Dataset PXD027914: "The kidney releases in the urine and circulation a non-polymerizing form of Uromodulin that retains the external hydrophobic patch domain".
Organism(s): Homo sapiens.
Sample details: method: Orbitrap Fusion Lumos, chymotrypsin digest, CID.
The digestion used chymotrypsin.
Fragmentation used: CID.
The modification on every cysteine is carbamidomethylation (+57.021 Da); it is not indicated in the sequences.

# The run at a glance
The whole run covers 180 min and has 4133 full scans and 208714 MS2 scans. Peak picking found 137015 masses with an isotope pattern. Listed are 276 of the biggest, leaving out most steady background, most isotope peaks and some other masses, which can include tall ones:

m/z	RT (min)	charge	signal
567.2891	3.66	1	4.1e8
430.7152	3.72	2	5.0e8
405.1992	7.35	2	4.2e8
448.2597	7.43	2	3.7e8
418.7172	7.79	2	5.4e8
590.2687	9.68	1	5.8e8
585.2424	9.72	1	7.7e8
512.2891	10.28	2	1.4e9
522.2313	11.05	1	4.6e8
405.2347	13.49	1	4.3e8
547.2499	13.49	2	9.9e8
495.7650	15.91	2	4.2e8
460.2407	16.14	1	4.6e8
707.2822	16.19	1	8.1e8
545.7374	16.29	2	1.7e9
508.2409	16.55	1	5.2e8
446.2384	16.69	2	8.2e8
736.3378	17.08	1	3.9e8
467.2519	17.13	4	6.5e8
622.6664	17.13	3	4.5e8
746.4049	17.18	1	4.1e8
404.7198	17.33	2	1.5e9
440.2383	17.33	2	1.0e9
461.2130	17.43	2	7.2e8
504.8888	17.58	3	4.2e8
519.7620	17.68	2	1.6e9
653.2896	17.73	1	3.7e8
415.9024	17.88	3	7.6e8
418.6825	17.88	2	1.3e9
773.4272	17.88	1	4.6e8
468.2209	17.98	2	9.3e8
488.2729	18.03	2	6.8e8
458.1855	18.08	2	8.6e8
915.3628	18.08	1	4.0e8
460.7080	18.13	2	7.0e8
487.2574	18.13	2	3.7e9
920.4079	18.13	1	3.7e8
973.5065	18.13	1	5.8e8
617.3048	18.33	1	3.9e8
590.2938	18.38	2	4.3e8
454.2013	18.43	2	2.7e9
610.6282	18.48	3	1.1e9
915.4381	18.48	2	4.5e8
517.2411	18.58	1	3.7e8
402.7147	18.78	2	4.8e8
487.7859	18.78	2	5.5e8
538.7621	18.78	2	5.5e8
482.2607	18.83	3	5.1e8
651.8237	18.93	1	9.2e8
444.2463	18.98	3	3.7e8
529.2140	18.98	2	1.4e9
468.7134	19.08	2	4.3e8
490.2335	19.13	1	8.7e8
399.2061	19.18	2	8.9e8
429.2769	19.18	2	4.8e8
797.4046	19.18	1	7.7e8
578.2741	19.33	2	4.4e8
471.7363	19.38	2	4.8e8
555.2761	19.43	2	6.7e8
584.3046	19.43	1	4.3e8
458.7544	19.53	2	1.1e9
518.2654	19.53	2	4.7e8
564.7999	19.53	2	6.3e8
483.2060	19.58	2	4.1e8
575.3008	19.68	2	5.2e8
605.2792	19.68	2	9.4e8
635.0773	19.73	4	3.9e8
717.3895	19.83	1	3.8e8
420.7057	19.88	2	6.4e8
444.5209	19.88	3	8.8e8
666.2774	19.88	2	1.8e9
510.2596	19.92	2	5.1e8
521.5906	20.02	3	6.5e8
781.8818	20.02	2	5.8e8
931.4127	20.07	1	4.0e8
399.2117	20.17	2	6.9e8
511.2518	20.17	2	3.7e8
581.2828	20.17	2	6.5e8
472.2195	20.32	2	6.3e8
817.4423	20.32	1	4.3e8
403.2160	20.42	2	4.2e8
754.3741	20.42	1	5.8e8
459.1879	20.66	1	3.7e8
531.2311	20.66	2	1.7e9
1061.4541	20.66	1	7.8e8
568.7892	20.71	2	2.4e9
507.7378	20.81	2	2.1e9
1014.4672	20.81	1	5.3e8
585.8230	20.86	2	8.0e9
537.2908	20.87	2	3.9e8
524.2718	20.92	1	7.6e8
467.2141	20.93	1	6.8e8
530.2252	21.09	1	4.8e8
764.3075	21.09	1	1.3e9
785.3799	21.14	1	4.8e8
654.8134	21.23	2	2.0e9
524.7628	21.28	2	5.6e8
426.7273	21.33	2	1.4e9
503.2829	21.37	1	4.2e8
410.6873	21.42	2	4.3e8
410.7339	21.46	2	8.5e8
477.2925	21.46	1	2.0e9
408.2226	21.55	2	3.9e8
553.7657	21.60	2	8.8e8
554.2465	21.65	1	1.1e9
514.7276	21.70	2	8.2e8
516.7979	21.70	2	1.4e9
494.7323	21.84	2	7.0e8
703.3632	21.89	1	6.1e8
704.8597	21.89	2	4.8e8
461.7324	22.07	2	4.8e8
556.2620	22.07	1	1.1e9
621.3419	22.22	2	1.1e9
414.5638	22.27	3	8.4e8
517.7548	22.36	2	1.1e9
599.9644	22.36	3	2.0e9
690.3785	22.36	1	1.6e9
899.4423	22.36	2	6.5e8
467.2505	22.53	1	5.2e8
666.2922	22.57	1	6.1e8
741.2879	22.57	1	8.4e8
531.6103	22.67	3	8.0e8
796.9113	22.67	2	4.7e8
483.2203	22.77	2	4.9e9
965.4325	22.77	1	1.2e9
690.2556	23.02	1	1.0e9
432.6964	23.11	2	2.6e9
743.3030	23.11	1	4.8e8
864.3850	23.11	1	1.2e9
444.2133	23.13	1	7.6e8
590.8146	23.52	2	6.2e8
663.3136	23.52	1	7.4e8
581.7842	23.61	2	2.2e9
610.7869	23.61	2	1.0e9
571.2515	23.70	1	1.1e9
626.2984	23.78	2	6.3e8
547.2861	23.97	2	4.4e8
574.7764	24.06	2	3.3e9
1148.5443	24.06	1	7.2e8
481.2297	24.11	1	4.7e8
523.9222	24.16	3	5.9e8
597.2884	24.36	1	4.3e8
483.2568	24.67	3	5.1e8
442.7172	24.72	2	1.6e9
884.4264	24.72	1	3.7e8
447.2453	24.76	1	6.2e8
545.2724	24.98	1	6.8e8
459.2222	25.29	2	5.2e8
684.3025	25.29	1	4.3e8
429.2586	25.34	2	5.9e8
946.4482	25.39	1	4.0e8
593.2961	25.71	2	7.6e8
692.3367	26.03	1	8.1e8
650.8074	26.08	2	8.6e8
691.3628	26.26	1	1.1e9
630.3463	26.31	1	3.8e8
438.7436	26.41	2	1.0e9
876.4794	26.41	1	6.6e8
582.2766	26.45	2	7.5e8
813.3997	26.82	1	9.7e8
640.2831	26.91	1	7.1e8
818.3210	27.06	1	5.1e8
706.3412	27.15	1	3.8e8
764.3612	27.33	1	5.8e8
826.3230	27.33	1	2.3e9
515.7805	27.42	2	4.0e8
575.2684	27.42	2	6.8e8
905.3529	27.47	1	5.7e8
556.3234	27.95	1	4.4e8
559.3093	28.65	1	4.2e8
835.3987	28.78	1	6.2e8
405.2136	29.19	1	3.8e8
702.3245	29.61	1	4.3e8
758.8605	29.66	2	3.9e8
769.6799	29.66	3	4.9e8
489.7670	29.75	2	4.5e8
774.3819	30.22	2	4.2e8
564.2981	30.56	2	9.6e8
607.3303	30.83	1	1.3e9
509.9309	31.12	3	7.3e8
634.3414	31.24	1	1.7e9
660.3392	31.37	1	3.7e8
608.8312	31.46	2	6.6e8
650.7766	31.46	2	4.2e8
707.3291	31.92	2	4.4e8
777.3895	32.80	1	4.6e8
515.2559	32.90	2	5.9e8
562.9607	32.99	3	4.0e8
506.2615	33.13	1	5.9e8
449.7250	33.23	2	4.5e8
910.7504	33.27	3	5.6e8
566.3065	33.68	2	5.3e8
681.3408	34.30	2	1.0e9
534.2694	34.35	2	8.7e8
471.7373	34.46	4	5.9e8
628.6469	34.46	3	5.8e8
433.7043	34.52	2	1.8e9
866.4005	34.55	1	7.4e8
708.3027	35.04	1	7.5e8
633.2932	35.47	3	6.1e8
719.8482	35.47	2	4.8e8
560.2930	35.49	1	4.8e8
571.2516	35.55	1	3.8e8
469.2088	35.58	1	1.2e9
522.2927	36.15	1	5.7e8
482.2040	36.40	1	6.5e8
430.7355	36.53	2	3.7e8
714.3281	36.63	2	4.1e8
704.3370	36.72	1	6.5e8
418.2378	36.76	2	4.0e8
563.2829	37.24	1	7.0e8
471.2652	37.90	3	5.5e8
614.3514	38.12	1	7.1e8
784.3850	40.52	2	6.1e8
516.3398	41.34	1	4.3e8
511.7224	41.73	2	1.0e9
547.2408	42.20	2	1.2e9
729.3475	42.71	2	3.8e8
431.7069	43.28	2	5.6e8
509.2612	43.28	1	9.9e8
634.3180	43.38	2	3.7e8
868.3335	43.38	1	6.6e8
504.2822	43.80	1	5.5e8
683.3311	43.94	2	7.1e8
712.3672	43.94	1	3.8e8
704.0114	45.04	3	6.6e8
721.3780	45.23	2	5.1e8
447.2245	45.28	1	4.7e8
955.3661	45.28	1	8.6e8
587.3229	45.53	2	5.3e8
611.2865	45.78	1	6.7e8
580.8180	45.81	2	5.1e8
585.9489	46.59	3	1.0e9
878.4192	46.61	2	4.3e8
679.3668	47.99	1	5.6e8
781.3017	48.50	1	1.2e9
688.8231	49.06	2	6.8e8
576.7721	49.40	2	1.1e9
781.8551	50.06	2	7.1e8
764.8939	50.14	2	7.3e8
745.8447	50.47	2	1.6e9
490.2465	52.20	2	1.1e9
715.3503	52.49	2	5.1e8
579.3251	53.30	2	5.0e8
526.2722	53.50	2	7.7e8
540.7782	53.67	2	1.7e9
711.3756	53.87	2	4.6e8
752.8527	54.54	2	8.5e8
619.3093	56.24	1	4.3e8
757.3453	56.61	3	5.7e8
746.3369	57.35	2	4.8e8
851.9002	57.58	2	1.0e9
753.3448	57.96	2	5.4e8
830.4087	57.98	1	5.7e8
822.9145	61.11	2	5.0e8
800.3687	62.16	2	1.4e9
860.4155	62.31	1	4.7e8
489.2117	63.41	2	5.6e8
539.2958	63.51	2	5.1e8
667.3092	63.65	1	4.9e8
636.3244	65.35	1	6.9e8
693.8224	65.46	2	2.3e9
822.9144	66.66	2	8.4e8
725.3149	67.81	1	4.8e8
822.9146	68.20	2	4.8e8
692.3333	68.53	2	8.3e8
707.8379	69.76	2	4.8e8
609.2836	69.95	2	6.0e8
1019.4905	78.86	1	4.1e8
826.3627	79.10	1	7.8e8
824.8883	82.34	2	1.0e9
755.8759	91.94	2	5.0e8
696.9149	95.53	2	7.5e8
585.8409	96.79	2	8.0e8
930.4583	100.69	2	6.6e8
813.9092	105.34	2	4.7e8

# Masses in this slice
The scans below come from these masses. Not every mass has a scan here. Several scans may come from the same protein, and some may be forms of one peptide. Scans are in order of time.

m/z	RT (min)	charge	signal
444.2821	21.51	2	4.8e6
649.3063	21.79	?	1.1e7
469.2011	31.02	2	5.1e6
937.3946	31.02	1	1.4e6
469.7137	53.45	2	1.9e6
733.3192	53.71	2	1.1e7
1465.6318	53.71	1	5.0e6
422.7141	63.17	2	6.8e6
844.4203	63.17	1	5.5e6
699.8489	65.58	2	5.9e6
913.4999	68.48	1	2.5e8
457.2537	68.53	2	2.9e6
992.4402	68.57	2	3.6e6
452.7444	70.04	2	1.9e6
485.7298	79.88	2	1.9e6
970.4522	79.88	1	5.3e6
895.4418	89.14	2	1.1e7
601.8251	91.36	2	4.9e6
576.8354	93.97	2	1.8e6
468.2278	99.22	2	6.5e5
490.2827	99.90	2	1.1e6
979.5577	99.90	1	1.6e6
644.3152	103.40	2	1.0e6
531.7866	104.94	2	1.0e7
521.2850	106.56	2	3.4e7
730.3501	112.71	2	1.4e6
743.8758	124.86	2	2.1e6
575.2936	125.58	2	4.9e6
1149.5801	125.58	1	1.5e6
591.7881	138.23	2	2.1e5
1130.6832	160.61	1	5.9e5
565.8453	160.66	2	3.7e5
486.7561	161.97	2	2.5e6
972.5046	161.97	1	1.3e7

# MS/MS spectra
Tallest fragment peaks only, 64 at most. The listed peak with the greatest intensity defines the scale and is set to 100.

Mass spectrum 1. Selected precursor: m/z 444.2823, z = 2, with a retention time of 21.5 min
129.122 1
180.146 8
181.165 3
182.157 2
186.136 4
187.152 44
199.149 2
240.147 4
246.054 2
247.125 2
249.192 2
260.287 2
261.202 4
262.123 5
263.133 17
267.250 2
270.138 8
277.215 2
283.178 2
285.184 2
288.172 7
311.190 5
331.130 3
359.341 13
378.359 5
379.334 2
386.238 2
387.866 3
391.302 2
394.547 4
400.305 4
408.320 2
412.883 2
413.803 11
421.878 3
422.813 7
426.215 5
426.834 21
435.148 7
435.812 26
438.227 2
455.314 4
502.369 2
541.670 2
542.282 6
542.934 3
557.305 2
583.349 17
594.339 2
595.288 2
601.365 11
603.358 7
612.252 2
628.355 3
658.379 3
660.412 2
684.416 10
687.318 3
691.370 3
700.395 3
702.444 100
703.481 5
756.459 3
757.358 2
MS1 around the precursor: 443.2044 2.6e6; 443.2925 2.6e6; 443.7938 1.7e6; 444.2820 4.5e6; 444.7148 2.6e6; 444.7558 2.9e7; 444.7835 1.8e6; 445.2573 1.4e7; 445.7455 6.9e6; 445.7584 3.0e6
Best candidate: GKVTLEKL 98%
Protein: Beta-galactosidase (GLB1, P16278)
What each peak is: 702.444 y6; 684.416 y6-H2O; 603.358 y5; 628.355 b6; 756.459 b7; 386.238 b4; 285.184 b3

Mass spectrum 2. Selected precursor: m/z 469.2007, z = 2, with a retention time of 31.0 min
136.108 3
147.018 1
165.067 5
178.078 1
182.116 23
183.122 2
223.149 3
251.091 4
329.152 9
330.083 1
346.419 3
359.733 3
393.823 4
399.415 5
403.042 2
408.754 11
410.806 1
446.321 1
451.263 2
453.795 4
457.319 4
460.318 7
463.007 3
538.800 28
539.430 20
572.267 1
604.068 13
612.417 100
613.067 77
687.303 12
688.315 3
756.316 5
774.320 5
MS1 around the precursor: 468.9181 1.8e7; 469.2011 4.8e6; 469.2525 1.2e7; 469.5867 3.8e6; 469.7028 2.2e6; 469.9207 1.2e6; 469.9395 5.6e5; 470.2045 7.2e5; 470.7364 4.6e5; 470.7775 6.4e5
Best candidate: YSDDKFY 90%
Protein: Lysosomal protective protein (CTSA, P10619)
What each peak is: 687.303 y5; 329.152 y2; 756.316 b6; 774.320 y6; 688.315 y5 13C; 572.267 y4

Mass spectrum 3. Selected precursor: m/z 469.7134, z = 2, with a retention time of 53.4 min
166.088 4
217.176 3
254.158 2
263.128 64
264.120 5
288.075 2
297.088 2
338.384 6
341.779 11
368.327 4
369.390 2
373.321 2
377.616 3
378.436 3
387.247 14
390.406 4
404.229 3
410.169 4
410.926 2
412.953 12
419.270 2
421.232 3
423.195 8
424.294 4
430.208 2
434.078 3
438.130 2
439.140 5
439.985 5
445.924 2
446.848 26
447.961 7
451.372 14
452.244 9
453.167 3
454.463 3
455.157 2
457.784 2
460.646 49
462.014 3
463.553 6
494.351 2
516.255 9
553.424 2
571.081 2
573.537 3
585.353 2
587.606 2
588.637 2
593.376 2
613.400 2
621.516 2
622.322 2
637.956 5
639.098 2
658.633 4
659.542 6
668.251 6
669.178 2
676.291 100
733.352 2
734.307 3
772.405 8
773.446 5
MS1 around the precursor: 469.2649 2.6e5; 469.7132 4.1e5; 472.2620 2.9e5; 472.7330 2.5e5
Best candidate: RPDFCPF 95%
Protein: IgGFc-binding protein (FCGBP, Q9Y6R7)
What each peak is: 676.291 b5; 516.255 b4; 166.088 y1; 254.158 b2

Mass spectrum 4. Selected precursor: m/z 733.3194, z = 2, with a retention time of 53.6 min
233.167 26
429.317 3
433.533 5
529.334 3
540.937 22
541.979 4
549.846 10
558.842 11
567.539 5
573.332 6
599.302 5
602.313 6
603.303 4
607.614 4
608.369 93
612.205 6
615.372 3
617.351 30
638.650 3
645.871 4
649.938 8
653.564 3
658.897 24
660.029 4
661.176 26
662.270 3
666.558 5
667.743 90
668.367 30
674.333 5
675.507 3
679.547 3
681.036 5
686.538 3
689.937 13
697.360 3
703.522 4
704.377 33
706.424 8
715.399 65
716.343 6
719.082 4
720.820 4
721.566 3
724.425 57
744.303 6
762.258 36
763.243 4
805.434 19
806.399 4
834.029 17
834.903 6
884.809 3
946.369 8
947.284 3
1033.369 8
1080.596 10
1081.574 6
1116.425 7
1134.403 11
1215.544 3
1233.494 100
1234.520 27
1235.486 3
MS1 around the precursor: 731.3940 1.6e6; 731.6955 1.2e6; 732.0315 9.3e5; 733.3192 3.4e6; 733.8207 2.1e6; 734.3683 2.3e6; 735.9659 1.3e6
Best candidate: APCCGDTPSSTVTL 90%
What each peak is: 1233.494 b12; 762.258 b7; 704.377 y7; 805.434 y8; 1134.403 b11; 946.369 b9; 1033.369 b10; 1116.425 b11-H2O

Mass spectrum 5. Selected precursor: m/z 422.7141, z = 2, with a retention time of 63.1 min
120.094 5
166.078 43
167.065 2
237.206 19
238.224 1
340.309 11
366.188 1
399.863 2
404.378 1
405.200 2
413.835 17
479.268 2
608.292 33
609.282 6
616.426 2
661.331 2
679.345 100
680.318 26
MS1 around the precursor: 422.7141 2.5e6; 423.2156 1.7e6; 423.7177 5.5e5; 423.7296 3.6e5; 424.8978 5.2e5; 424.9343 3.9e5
Best candidate: HLDIEAF 95%
Protein: Argininosuccinate synthase (ASS1, P00966)
What each peak is: 679.345 b6; 608.292 b5; 479.268 b4; 661.331 b6-H2O; 366.188 b3

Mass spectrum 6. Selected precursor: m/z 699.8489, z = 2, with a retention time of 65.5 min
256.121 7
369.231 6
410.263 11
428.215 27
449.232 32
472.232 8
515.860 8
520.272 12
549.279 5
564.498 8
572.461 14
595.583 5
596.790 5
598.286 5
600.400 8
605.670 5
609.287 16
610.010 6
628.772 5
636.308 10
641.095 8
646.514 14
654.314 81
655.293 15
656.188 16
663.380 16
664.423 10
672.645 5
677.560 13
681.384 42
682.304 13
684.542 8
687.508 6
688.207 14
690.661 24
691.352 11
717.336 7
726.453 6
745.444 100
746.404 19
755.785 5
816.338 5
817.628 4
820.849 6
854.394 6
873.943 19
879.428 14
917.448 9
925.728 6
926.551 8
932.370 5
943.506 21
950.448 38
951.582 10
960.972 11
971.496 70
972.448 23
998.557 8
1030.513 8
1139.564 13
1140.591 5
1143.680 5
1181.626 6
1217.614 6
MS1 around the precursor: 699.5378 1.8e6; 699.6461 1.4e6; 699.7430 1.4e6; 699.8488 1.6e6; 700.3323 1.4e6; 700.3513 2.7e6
Best candidate: TSAPAPEPQAPGLY 90%
What each peak is: 654.314 b7; 971.496 y9; 950.448 b10; 449.232 y4; 428.215 b5; 879.428 b9; 1139.564 y11; 520.272 y5; 691.352 prec-NH3^2; 636.308 b7-H2O; 1030.513 b11-NH3; 1217.614 b13

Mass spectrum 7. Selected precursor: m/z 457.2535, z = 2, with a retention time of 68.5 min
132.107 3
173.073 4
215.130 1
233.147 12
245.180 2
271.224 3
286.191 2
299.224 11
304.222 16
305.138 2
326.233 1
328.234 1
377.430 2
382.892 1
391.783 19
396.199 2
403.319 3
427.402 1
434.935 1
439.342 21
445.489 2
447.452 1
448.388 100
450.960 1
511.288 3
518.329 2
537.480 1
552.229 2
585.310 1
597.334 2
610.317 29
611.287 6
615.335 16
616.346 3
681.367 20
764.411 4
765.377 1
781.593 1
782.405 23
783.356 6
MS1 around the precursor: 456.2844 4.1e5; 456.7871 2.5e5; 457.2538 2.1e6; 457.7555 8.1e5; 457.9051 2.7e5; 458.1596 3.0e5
Best candidate: IGGAPDVATL 90%
Protein: Basement membrane-specific heparan sulfate proteoglycan core protein (HSPG2, P98160)
What each peak is: 610.317 b7; 782.405 b9; 681.367 b8; 615.335 y6; 233.147 y2; 764.411 b9-H2O; 616.346 y6 13C; 132.107 y1; 597.334 y6-H2O

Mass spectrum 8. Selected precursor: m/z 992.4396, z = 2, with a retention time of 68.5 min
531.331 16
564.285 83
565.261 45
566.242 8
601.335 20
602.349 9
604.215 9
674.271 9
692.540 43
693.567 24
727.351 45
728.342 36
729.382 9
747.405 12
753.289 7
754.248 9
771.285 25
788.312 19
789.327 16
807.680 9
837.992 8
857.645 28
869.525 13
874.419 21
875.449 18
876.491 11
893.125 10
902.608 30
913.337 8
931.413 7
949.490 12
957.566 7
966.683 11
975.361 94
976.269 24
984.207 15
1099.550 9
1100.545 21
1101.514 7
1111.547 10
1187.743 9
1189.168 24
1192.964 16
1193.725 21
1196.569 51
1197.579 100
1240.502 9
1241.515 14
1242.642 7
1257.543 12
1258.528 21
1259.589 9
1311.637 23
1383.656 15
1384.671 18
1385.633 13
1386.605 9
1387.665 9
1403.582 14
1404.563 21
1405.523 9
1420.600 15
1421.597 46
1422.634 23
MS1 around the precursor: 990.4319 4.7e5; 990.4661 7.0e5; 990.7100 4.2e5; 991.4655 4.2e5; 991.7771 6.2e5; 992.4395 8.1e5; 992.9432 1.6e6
Best candidate: LSDENDNPPQFYPREY 90%
Protein: Protocadherin-16 (DCHS1, Q96JQ0)
What each peak is: 564.285 y4; 1196.569 y9; 727.351 y5; 728.342 y5 13C; 771.285 b7-NH3; 1404.563 b12-NH3 13C; 874.419 y6; 788.312 b7; 789.327 b7 13C; 1420.600 b12; 1403.582 b12-NH3; 1257.543 b11; 1240.502 b11-NH3; 674.271 b6; 1099.550 y8

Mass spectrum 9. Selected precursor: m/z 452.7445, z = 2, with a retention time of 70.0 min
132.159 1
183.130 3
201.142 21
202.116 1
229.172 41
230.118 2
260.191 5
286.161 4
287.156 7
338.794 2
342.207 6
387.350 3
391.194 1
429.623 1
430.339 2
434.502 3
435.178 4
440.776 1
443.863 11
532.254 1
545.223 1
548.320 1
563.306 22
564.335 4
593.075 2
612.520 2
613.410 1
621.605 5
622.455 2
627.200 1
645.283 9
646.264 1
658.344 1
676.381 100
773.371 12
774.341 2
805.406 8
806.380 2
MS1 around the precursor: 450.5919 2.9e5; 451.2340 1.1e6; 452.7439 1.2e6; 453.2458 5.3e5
Best candidate: VEIDGMKL 99%
Protein: Glutathione S-transferase A1 (GSTA1, P08263) (or a close relative)
What each peak is: 676.381 y6; 563.306 y5; 773.371 b7; 645.283 b6; 805.406 y7; 342.207 b3; 260.191 y2; 658.344 y6-H2O

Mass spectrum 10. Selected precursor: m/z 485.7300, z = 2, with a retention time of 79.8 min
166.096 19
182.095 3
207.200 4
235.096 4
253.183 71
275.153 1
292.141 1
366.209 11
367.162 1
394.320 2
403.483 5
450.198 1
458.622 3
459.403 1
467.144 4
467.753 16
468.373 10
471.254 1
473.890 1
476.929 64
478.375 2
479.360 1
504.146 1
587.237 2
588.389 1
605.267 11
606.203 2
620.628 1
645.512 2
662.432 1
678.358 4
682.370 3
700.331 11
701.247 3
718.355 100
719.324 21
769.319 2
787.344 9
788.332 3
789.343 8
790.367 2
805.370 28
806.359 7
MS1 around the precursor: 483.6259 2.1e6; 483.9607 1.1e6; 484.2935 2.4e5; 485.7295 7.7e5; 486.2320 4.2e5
Best candidate: EYPNTISF 99%
Protein: Beta-2-glycoprotein 1 (APOH, P02749)
What each peak is: 718.355 b6; 366.209 y3; 605.267 b5; 678.358 y6

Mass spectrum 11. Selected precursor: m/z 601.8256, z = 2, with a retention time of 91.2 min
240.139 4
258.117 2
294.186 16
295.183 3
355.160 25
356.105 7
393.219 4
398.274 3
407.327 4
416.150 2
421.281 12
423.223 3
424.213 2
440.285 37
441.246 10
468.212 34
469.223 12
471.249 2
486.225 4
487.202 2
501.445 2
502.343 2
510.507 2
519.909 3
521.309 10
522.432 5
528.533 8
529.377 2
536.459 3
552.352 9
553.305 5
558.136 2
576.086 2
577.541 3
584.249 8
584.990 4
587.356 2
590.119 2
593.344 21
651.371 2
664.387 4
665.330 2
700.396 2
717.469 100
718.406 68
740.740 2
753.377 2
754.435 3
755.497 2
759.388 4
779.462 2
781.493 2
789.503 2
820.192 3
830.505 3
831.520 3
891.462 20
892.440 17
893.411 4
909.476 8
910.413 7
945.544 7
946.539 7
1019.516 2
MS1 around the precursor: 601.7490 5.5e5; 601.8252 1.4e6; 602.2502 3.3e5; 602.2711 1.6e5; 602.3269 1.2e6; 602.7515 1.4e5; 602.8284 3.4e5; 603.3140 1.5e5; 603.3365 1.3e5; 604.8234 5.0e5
Best candidate: EQDLPVNIKF 99%
Protein: Beta-Ala-His dipeptidase (CNDP1, Q96KN2)
What each peak is: 468.212 b4-H2O; 891.462 b8-H2O; 892.440 b8-NH3; 294.186 y2; 469.223 b4-H2O 13C; 521.309 y4; 552.352 internal PVNIK; 909.476 b8; 946.539 y8 13C; 945.544 y8; 356.105 b3-NH3; 486.225 b4; 830.505 y7; 831.520 y7 13C; 665.330 b6-NH3; 700.396 y6-NH3; 258.117 b2; 1019.516 b9-H2O

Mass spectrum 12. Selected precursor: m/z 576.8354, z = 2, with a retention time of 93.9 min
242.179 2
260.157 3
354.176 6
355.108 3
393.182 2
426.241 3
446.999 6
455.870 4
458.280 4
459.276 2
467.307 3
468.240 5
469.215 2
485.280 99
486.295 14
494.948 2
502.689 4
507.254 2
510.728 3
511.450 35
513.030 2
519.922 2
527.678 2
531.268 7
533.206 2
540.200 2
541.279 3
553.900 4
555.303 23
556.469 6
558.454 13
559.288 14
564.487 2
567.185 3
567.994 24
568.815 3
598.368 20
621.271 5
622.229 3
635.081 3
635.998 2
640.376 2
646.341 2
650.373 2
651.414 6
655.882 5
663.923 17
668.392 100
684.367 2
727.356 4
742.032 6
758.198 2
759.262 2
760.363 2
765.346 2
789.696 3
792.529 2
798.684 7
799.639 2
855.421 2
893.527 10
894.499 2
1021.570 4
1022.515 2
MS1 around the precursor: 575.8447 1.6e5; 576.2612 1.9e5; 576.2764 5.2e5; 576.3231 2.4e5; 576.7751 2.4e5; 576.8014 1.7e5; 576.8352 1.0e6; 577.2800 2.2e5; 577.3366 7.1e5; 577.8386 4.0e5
Best candidate: LLAQELPQQL 55%; or anything else 45%
Protein: Complement C1r subcomponent-like protein (C1RL, Q9NZP8), if the peptide is right
What each peak is: 668.392 b6; 485.280 y4; 555.303 b5; 598.368 y5; 893.527 b8; 354.176 internal PQQ; 468.240 y4-NH3; 1021.570 b9; 260.157 y2; 650.373 b6-H2O; 1022.515 y9-NH3

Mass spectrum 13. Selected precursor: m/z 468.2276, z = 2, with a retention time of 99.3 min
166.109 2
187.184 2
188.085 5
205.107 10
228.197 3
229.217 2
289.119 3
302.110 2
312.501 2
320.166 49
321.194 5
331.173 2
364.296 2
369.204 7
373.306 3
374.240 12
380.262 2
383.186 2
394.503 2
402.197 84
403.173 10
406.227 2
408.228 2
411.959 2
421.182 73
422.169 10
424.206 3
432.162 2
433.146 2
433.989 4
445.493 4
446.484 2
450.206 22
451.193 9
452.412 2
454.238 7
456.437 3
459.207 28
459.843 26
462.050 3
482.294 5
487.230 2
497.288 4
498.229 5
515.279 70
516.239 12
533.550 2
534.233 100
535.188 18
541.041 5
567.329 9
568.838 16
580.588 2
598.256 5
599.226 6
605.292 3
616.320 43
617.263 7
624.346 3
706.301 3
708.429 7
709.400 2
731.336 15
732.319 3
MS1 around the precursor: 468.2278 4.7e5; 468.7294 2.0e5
Best candidate: SSNILTDW 98%
Protein: Beta-galactosidase (GLB1, P16278)
What each peak is: 402.197 b4; 421.182 y3; 515.279 b5; 616.320 b6; 459.207 prec-H2O^2; 731.336 b7; 516.239 y4-H2O; 403.173 y3-H2O; 497.288 b5-H2O; 289.119 b3; 302.110 y2-H2O

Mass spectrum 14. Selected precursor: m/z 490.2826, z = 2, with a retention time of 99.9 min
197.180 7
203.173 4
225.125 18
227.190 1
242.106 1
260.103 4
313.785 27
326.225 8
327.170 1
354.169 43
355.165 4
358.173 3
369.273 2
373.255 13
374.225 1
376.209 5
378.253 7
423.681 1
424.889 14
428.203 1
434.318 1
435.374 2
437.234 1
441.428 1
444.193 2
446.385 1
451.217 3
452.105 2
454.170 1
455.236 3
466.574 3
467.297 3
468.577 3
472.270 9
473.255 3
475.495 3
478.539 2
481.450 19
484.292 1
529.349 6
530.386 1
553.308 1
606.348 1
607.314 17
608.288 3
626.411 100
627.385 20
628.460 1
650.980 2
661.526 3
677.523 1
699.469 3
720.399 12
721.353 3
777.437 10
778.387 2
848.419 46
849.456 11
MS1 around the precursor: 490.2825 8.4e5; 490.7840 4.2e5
Best candidate: [Gln->pyro-Glu]-QLEPRLGAL 99%
Protein: Cadherin-16 (CDH16, O75309)
What each peak is: 626.411 y6; 354.169 b3; 225.125 b2; 607.314 b5; 373.255 y4; 720.399 b6; 777.437 b7; 529.349 y5; 451.217 b4

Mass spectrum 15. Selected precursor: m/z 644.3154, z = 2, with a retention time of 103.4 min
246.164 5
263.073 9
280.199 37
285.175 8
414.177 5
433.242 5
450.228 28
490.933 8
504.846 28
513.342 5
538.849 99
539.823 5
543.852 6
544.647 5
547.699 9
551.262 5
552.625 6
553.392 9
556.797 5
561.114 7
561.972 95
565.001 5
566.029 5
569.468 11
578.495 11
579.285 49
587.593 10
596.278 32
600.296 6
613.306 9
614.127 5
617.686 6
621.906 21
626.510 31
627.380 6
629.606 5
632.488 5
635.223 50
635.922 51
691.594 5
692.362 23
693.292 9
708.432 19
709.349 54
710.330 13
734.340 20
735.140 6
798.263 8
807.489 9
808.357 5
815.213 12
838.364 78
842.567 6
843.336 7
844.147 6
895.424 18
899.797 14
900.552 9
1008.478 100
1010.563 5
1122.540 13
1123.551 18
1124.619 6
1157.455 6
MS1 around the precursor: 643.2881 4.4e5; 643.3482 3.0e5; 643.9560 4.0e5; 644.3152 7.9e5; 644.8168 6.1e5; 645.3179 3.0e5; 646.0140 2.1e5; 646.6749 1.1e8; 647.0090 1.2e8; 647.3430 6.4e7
Best candidate: THDEILEGLNF 99%
Protein: Alpha-1-antitrypsin (SERPINA1, P01009)
What each peak is: 1008.478 b9; 838.364 b7; 709.349 b6; 579.285 y5; 596.278 b5; 450.228 y4; 692.362 y6; 1123.551 b10 13C; 895.424 b8; 1122.540 b10

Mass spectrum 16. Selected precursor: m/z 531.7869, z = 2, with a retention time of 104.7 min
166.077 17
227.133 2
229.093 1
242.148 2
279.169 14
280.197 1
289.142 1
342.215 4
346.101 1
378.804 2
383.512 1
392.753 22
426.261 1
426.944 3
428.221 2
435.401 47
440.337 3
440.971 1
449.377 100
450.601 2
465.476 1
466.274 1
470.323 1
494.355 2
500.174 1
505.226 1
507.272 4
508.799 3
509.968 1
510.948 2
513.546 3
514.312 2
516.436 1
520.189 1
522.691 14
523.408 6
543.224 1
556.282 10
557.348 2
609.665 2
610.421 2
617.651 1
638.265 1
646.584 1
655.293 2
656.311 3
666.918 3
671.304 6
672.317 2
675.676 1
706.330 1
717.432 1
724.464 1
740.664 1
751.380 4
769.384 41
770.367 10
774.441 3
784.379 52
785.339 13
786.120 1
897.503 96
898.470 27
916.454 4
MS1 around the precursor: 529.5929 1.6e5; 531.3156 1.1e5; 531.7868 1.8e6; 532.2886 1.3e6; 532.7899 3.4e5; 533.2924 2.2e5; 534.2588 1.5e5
Best candidate: KCGPIDLLF 99%
Protein: Collagen alpha-1(VI) chain (COL6A1, P12109)
What each peak is: 897.503 b8; 784.379 b7; 279.169 y2; 556.282 b5; 671.304 b6; 916.454 y8-H2O; 507.272 y4; 774.441 y7; 672.317 b6 13C; 289.142 b2; 717.432 y6

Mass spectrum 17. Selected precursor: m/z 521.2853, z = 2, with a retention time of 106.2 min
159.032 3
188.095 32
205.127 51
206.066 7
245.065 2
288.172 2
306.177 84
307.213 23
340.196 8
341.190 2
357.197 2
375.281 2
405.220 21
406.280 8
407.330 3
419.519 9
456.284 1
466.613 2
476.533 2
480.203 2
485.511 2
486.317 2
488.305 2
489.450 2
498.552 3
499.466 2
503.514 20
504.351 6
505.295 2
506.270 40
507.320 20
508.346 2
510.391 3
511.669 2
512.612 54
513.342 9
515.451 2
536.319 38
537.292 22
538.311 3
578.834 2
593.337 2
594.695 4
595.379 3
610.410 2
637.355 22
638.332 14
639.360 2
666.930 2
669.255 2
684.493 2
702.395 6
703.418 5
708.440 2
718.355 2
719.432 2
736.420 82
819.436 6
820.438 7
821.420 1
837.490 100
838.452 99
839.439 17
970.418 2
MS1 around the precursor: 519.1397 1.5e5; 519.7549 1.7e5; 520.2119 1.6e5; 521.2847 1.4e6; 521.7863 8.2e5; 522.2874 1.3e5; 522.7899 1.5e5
Best candidate: LPEPVTVTW 95%
What each peak is: 837.490 b8; 506.270 y4; 536.319 b5; 637.355 b6; 405.220 y3; 340.196 b3; 702.395 y6

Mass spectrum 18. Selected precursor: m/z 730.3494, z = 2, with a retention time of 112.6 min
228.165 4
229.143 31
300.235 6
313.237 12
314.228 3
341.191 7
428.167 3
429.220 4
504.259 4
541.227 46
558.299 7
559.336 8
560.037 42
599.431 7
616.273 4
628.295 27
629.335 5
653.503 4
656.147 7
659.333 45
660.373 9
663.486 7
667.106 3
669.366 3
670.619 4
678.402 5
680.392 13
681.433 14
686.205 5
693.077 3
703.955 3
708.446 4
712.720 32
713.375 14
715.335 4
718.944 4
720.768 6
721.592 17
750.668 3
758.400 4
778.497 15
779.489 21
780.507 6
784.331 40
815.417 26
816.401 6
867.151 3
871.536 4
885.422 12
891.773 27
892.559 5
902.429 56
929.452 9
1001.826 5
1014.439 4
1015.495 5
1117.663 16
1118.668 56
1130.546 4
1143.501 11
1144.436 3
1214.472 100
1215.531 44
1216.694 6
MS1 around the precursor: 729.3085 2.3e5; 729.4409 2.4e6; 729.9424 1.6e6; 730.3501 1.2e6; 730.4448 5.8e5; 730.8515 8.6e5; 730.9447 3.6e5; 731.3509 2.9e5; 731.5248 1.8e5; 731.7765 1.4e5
Best candidate: SNGADLSGVTEEAPL 99%
Protein: Alpha-1-antitrypsin (SERPINA1, P01009)
What each peak is: 1214.472 b13-NH3; 902.429 b10; 541.227 b6-NH3; 659.333 y6; 784.331 b9-NH3; 815.417 y8; 885.422 b10-NH3; 1143.501 b12-NH3; 558.299 y5; 1015.495 y10; 429.220 y4; 758.400 y7; 1130.546 y11; 1014.439 b11-NH3

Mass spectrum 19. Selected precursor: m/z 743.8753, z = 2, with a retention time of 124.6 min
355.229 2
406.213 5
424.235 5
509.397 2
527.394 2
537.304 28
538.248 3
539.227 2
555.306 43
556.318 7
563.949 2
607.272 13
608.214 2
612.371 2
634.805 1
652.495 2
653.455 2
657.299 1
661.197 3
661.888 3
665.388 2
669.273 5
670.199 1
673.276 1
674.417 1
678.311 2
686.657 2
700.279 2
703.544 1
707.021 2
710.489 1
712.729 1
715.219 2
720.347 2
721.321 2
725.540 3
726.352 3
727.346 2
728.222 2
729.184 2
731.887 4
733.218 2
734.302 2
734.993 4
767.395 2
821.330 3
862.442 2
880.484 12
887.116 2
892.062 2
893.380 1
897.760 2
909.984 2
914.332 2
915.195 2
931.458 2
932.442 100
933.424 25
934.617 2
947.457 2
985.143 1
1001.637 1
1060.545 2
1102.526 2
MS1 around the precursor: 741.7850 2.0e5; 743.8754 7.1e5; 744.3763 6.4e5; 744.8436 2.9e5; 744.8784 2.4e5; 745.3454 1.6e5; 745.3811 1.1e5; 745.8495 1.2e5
Best candidate: SIPSGIPDLPQDTF 90%
Protein: Beta-galactosidase (GLB1, P16278)
What each peak is: 932.442 y8; 555.306 b6; 537.304 b6-H2O; 607.272 y5; 880.484 b9; 556.318 b6 13C; 424.235 b5-H2O; 1102.526 y10; 720.347 y6; 862.442 b9-H2O; 767.395 b8

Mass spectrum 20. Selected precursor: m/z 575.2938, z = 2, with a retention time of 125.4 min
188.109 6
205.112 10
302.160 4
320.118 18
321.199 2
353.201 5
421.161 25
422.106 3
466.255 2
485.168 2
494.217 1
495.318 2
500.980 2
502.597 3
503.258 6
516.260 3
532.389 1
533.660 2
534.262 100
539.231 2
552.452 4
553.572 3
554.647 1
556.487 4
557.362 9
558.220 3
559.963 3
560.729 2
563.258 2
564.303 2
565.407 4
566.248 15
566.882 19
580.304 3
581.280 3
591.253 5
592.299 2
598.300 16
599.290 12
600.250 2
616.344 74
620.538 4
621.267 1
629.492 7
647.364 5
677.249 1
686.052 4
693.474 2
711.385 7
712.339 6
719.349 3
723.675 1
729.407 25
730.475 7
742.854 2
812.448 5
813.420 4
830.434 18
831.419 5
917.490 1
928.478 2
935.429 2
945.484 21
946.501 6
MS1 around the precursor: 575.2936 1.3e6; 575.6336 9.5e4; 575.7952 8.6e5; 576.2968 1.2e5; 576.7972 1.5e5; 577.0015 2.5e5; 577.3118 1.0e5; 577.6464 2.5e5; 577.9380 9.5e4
Relative to scan 13, the neutral mass is about 214.13 Da heavier. Moved by the same mass: scan 13's b3 to 503.258 (b5 here), b4 to 616.344 (b6 here), b5 to 729.407 (b7 here), b6 to 830.434 (b8 here), b7 to 945.484 (b9 here).
Best candidate: TLSSNILTDW 99%
Protein: Beta-galactosidase (GLB1, P16278)
What each peak is: 534.262 y4; 616.344 b6; 729.407 b7; 421.161 y3; 945.484 b9; 320.118 y2; 830.434 b8; 598.300 b6-H2O; 599.290 b6-NH3; 711.385 b7-H2O; 503.258 b5; 946.501 b9 13C; 831.419 y7-NH3; 647.364 y5; 812.448 b8-H2O; 813.420 b8-NH3; 302.160 b3; 516.260 y4-H2O; 935.429 y8; 928.478 b9-NH3; 917.490 a9

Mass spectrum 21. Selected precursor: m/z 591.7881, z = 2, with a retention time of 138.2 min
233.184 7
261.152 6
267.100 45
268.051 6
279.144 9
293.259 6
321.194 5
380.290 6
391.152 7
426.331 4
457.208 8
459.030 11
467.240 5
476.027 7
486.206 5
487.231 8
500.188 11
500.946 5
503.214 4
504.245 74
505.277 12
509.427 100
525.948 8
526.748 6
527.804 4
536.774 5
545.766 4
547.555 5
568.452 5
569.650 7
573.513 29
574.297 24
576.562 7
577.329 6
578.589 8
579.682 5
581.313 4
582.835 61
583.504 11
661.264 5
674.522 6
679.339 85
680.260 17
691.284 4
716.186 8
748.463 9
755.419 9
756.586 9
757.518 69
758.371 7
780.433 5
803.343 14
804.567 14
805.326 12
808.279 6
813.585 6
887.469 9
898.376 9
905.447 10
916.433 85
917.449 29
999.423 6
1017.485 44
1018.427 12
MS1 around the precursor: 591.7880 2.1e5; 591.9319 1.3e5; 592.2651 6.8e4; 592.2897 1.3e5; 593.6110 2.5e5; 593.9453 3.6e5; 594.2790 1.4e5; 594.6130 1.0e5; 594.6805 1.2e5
Best candidate: QDFLPDSITF 99%
Protein: Immunoglobulin heavy constant mu (IGHM, P01871) (or a close relative)
What each peak is: 679.339 y6; 916.433 b8; 504.245 b4; 1017.485 b9; 917.449 b8 13C; 803.343 b7; 487.231 b4-NH3; 391.152 b3; 467.240 y4

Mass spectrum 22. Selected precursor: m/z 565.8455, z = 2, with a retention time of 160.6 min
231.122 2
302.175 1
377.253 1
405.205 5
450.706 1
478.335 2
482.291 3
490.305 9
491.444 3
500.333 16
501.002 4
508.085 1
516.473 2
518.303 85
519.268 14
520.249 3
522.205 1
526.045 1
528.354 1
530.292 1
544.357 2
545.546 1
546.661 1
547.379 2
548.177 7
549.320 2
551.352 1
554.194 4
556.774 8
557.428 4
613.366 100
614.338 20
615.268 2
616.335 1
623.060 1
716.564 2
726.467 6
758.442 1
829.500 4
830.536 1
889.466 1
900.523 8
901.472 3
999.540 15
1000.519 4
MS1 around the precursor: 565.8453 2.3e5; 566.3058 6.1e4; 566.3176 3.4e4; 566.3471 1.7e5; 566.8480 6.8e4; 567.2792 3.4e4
Best candidate: AGIYIPTLAVL 90%
Protein: Lysosomal protective protein (CTSA, P10619)
What each peak is: 518.303 b5; 490.305 a5; 900.523 b9; 726.467 y7; 405.205 b4; 829.500 b8

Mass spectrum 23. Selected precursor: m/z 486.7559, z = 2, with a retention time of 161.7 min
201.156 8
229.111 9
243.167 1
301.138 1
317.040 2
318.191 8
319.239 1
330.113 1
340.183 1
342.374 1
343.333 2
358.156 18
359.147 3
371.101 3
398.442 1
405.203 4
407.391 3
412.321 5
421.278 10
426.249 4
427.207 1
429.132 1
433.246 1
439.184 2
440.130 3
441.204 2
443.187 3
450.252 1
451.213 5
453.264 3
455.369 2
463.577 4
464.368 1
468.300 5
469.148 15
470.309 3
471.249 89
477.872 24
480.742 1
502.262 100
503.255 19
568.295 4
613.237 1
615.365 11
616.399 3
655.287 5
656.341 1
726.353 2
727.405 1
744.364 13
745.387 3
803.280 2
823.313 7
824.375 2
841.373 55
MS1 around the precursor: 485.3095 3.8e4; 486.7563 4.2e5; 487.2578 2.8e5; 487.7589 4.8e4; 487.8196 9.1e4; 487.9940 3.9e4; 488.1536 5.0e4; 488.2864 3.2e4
Best candidate: DLELPSWL 99%
Protein: Ganglioside GM2 activator (GM2A, P17900)
What each peak is: 502.262 y4; 471.249 b4; 841.373 b7; 358.156 b3; 744.364 y6; 615.365 y5; 229.111 b2; 318.191 y2; 568.295 b5; 405.203 y3; 453.264 internal LELP; 726.353 y6-H2O; 340.183 internal ELP

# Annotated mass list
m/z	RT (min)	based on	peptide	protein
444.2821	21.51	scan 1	GKVTLEKL	GLB1
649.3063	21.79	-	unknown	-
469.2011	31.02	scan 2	YSDDKFY	CTSA
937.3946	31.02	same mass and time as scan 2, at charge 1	YSDDKFY	CTSA
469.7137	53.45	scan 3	RPDFCPF	FCGBP
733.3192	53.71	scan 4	APCCGDTPSSTVTL	-
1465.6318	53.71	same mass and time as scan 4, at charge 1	APCCGDTPSSTVTL	-
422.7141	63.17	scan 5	HLDIEAF	ASS1
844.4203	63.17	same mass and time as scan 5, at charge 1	HLDIEAF	ASS1
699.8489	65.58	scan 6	TSAPAPEPQAPGLY	-
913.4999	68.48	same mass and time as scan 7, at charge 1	IGGAPDVATL	HSPG2
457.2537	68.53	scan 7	IGGAPDVATL	HSPG2
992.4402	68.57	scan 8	LSDENDNPPQFYPREY	DCHS1
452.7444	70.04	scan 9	VEIDGMKL	GSTA1 (or a close relative)
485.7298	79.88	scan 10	EYPNTISF	APOH
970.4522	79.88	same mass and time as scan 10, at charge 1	EYPNTISF	APOH
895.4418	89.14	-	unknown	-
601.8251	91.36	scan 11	EQDLPVNIKF	CNDP1
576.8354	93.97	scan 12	LLAQELPQQL (uncertain)	C1RL, if the peptide is right
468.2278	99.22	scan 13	SSNILTDW	GLB1
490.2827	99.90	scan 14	[Gln->pyro-Glu]-QLEPRLGAL	CDH16
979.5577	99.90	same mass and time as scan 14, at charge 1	[Gln->pyro-Glu]-QLEPRLGAL	CDH16
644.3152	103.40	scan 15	THDEILEGLNF	SERPINA1
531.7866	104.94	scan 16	KCGPIDLLF	COL6A1
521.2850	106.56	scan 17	LPEPVTVTW	-
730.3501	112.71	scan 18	SNGADLSGVTEEAPL	SERPINA1
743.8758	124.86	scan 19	SIPSGIPDLPQDTF	GLB1
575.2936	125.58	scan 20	TLSSNILTDW	GLB1
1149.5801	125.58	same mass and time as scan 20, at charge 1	TLSSNILTDW	GLB1
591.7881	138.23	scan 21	QDFLPDSITF	IGHM (or a close relative)
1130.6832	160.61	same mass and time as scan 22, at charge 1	AGIYIPTLAVL	CTSA
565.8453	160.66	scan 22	AGIYIPTLAVL	CTSA
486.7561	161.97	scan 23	DLELPSWL	GM2A
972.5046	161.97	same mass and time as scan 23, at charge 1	DLELPSWL	GM2A

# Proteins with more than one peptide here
- Scans 1, 13, 19 and 20: 4 peptides of Beta-galactosidase (GLB1, P16278). These scans cover residues 375-382, 500-509 and 557-570 of its 677 residues.
- Scans 2 and 22: 2 peptides of Lysosomal protective protein (CTSA, P10619). These scans cover residues 136-142 and 180-190 of its 480 residues.
- Scans 15 and 18: 2 peptides of Alpha-1-antitrypsin (SERPINA1, P01009). These scans cover residues 96-106 and 337-351 of its 418 residues.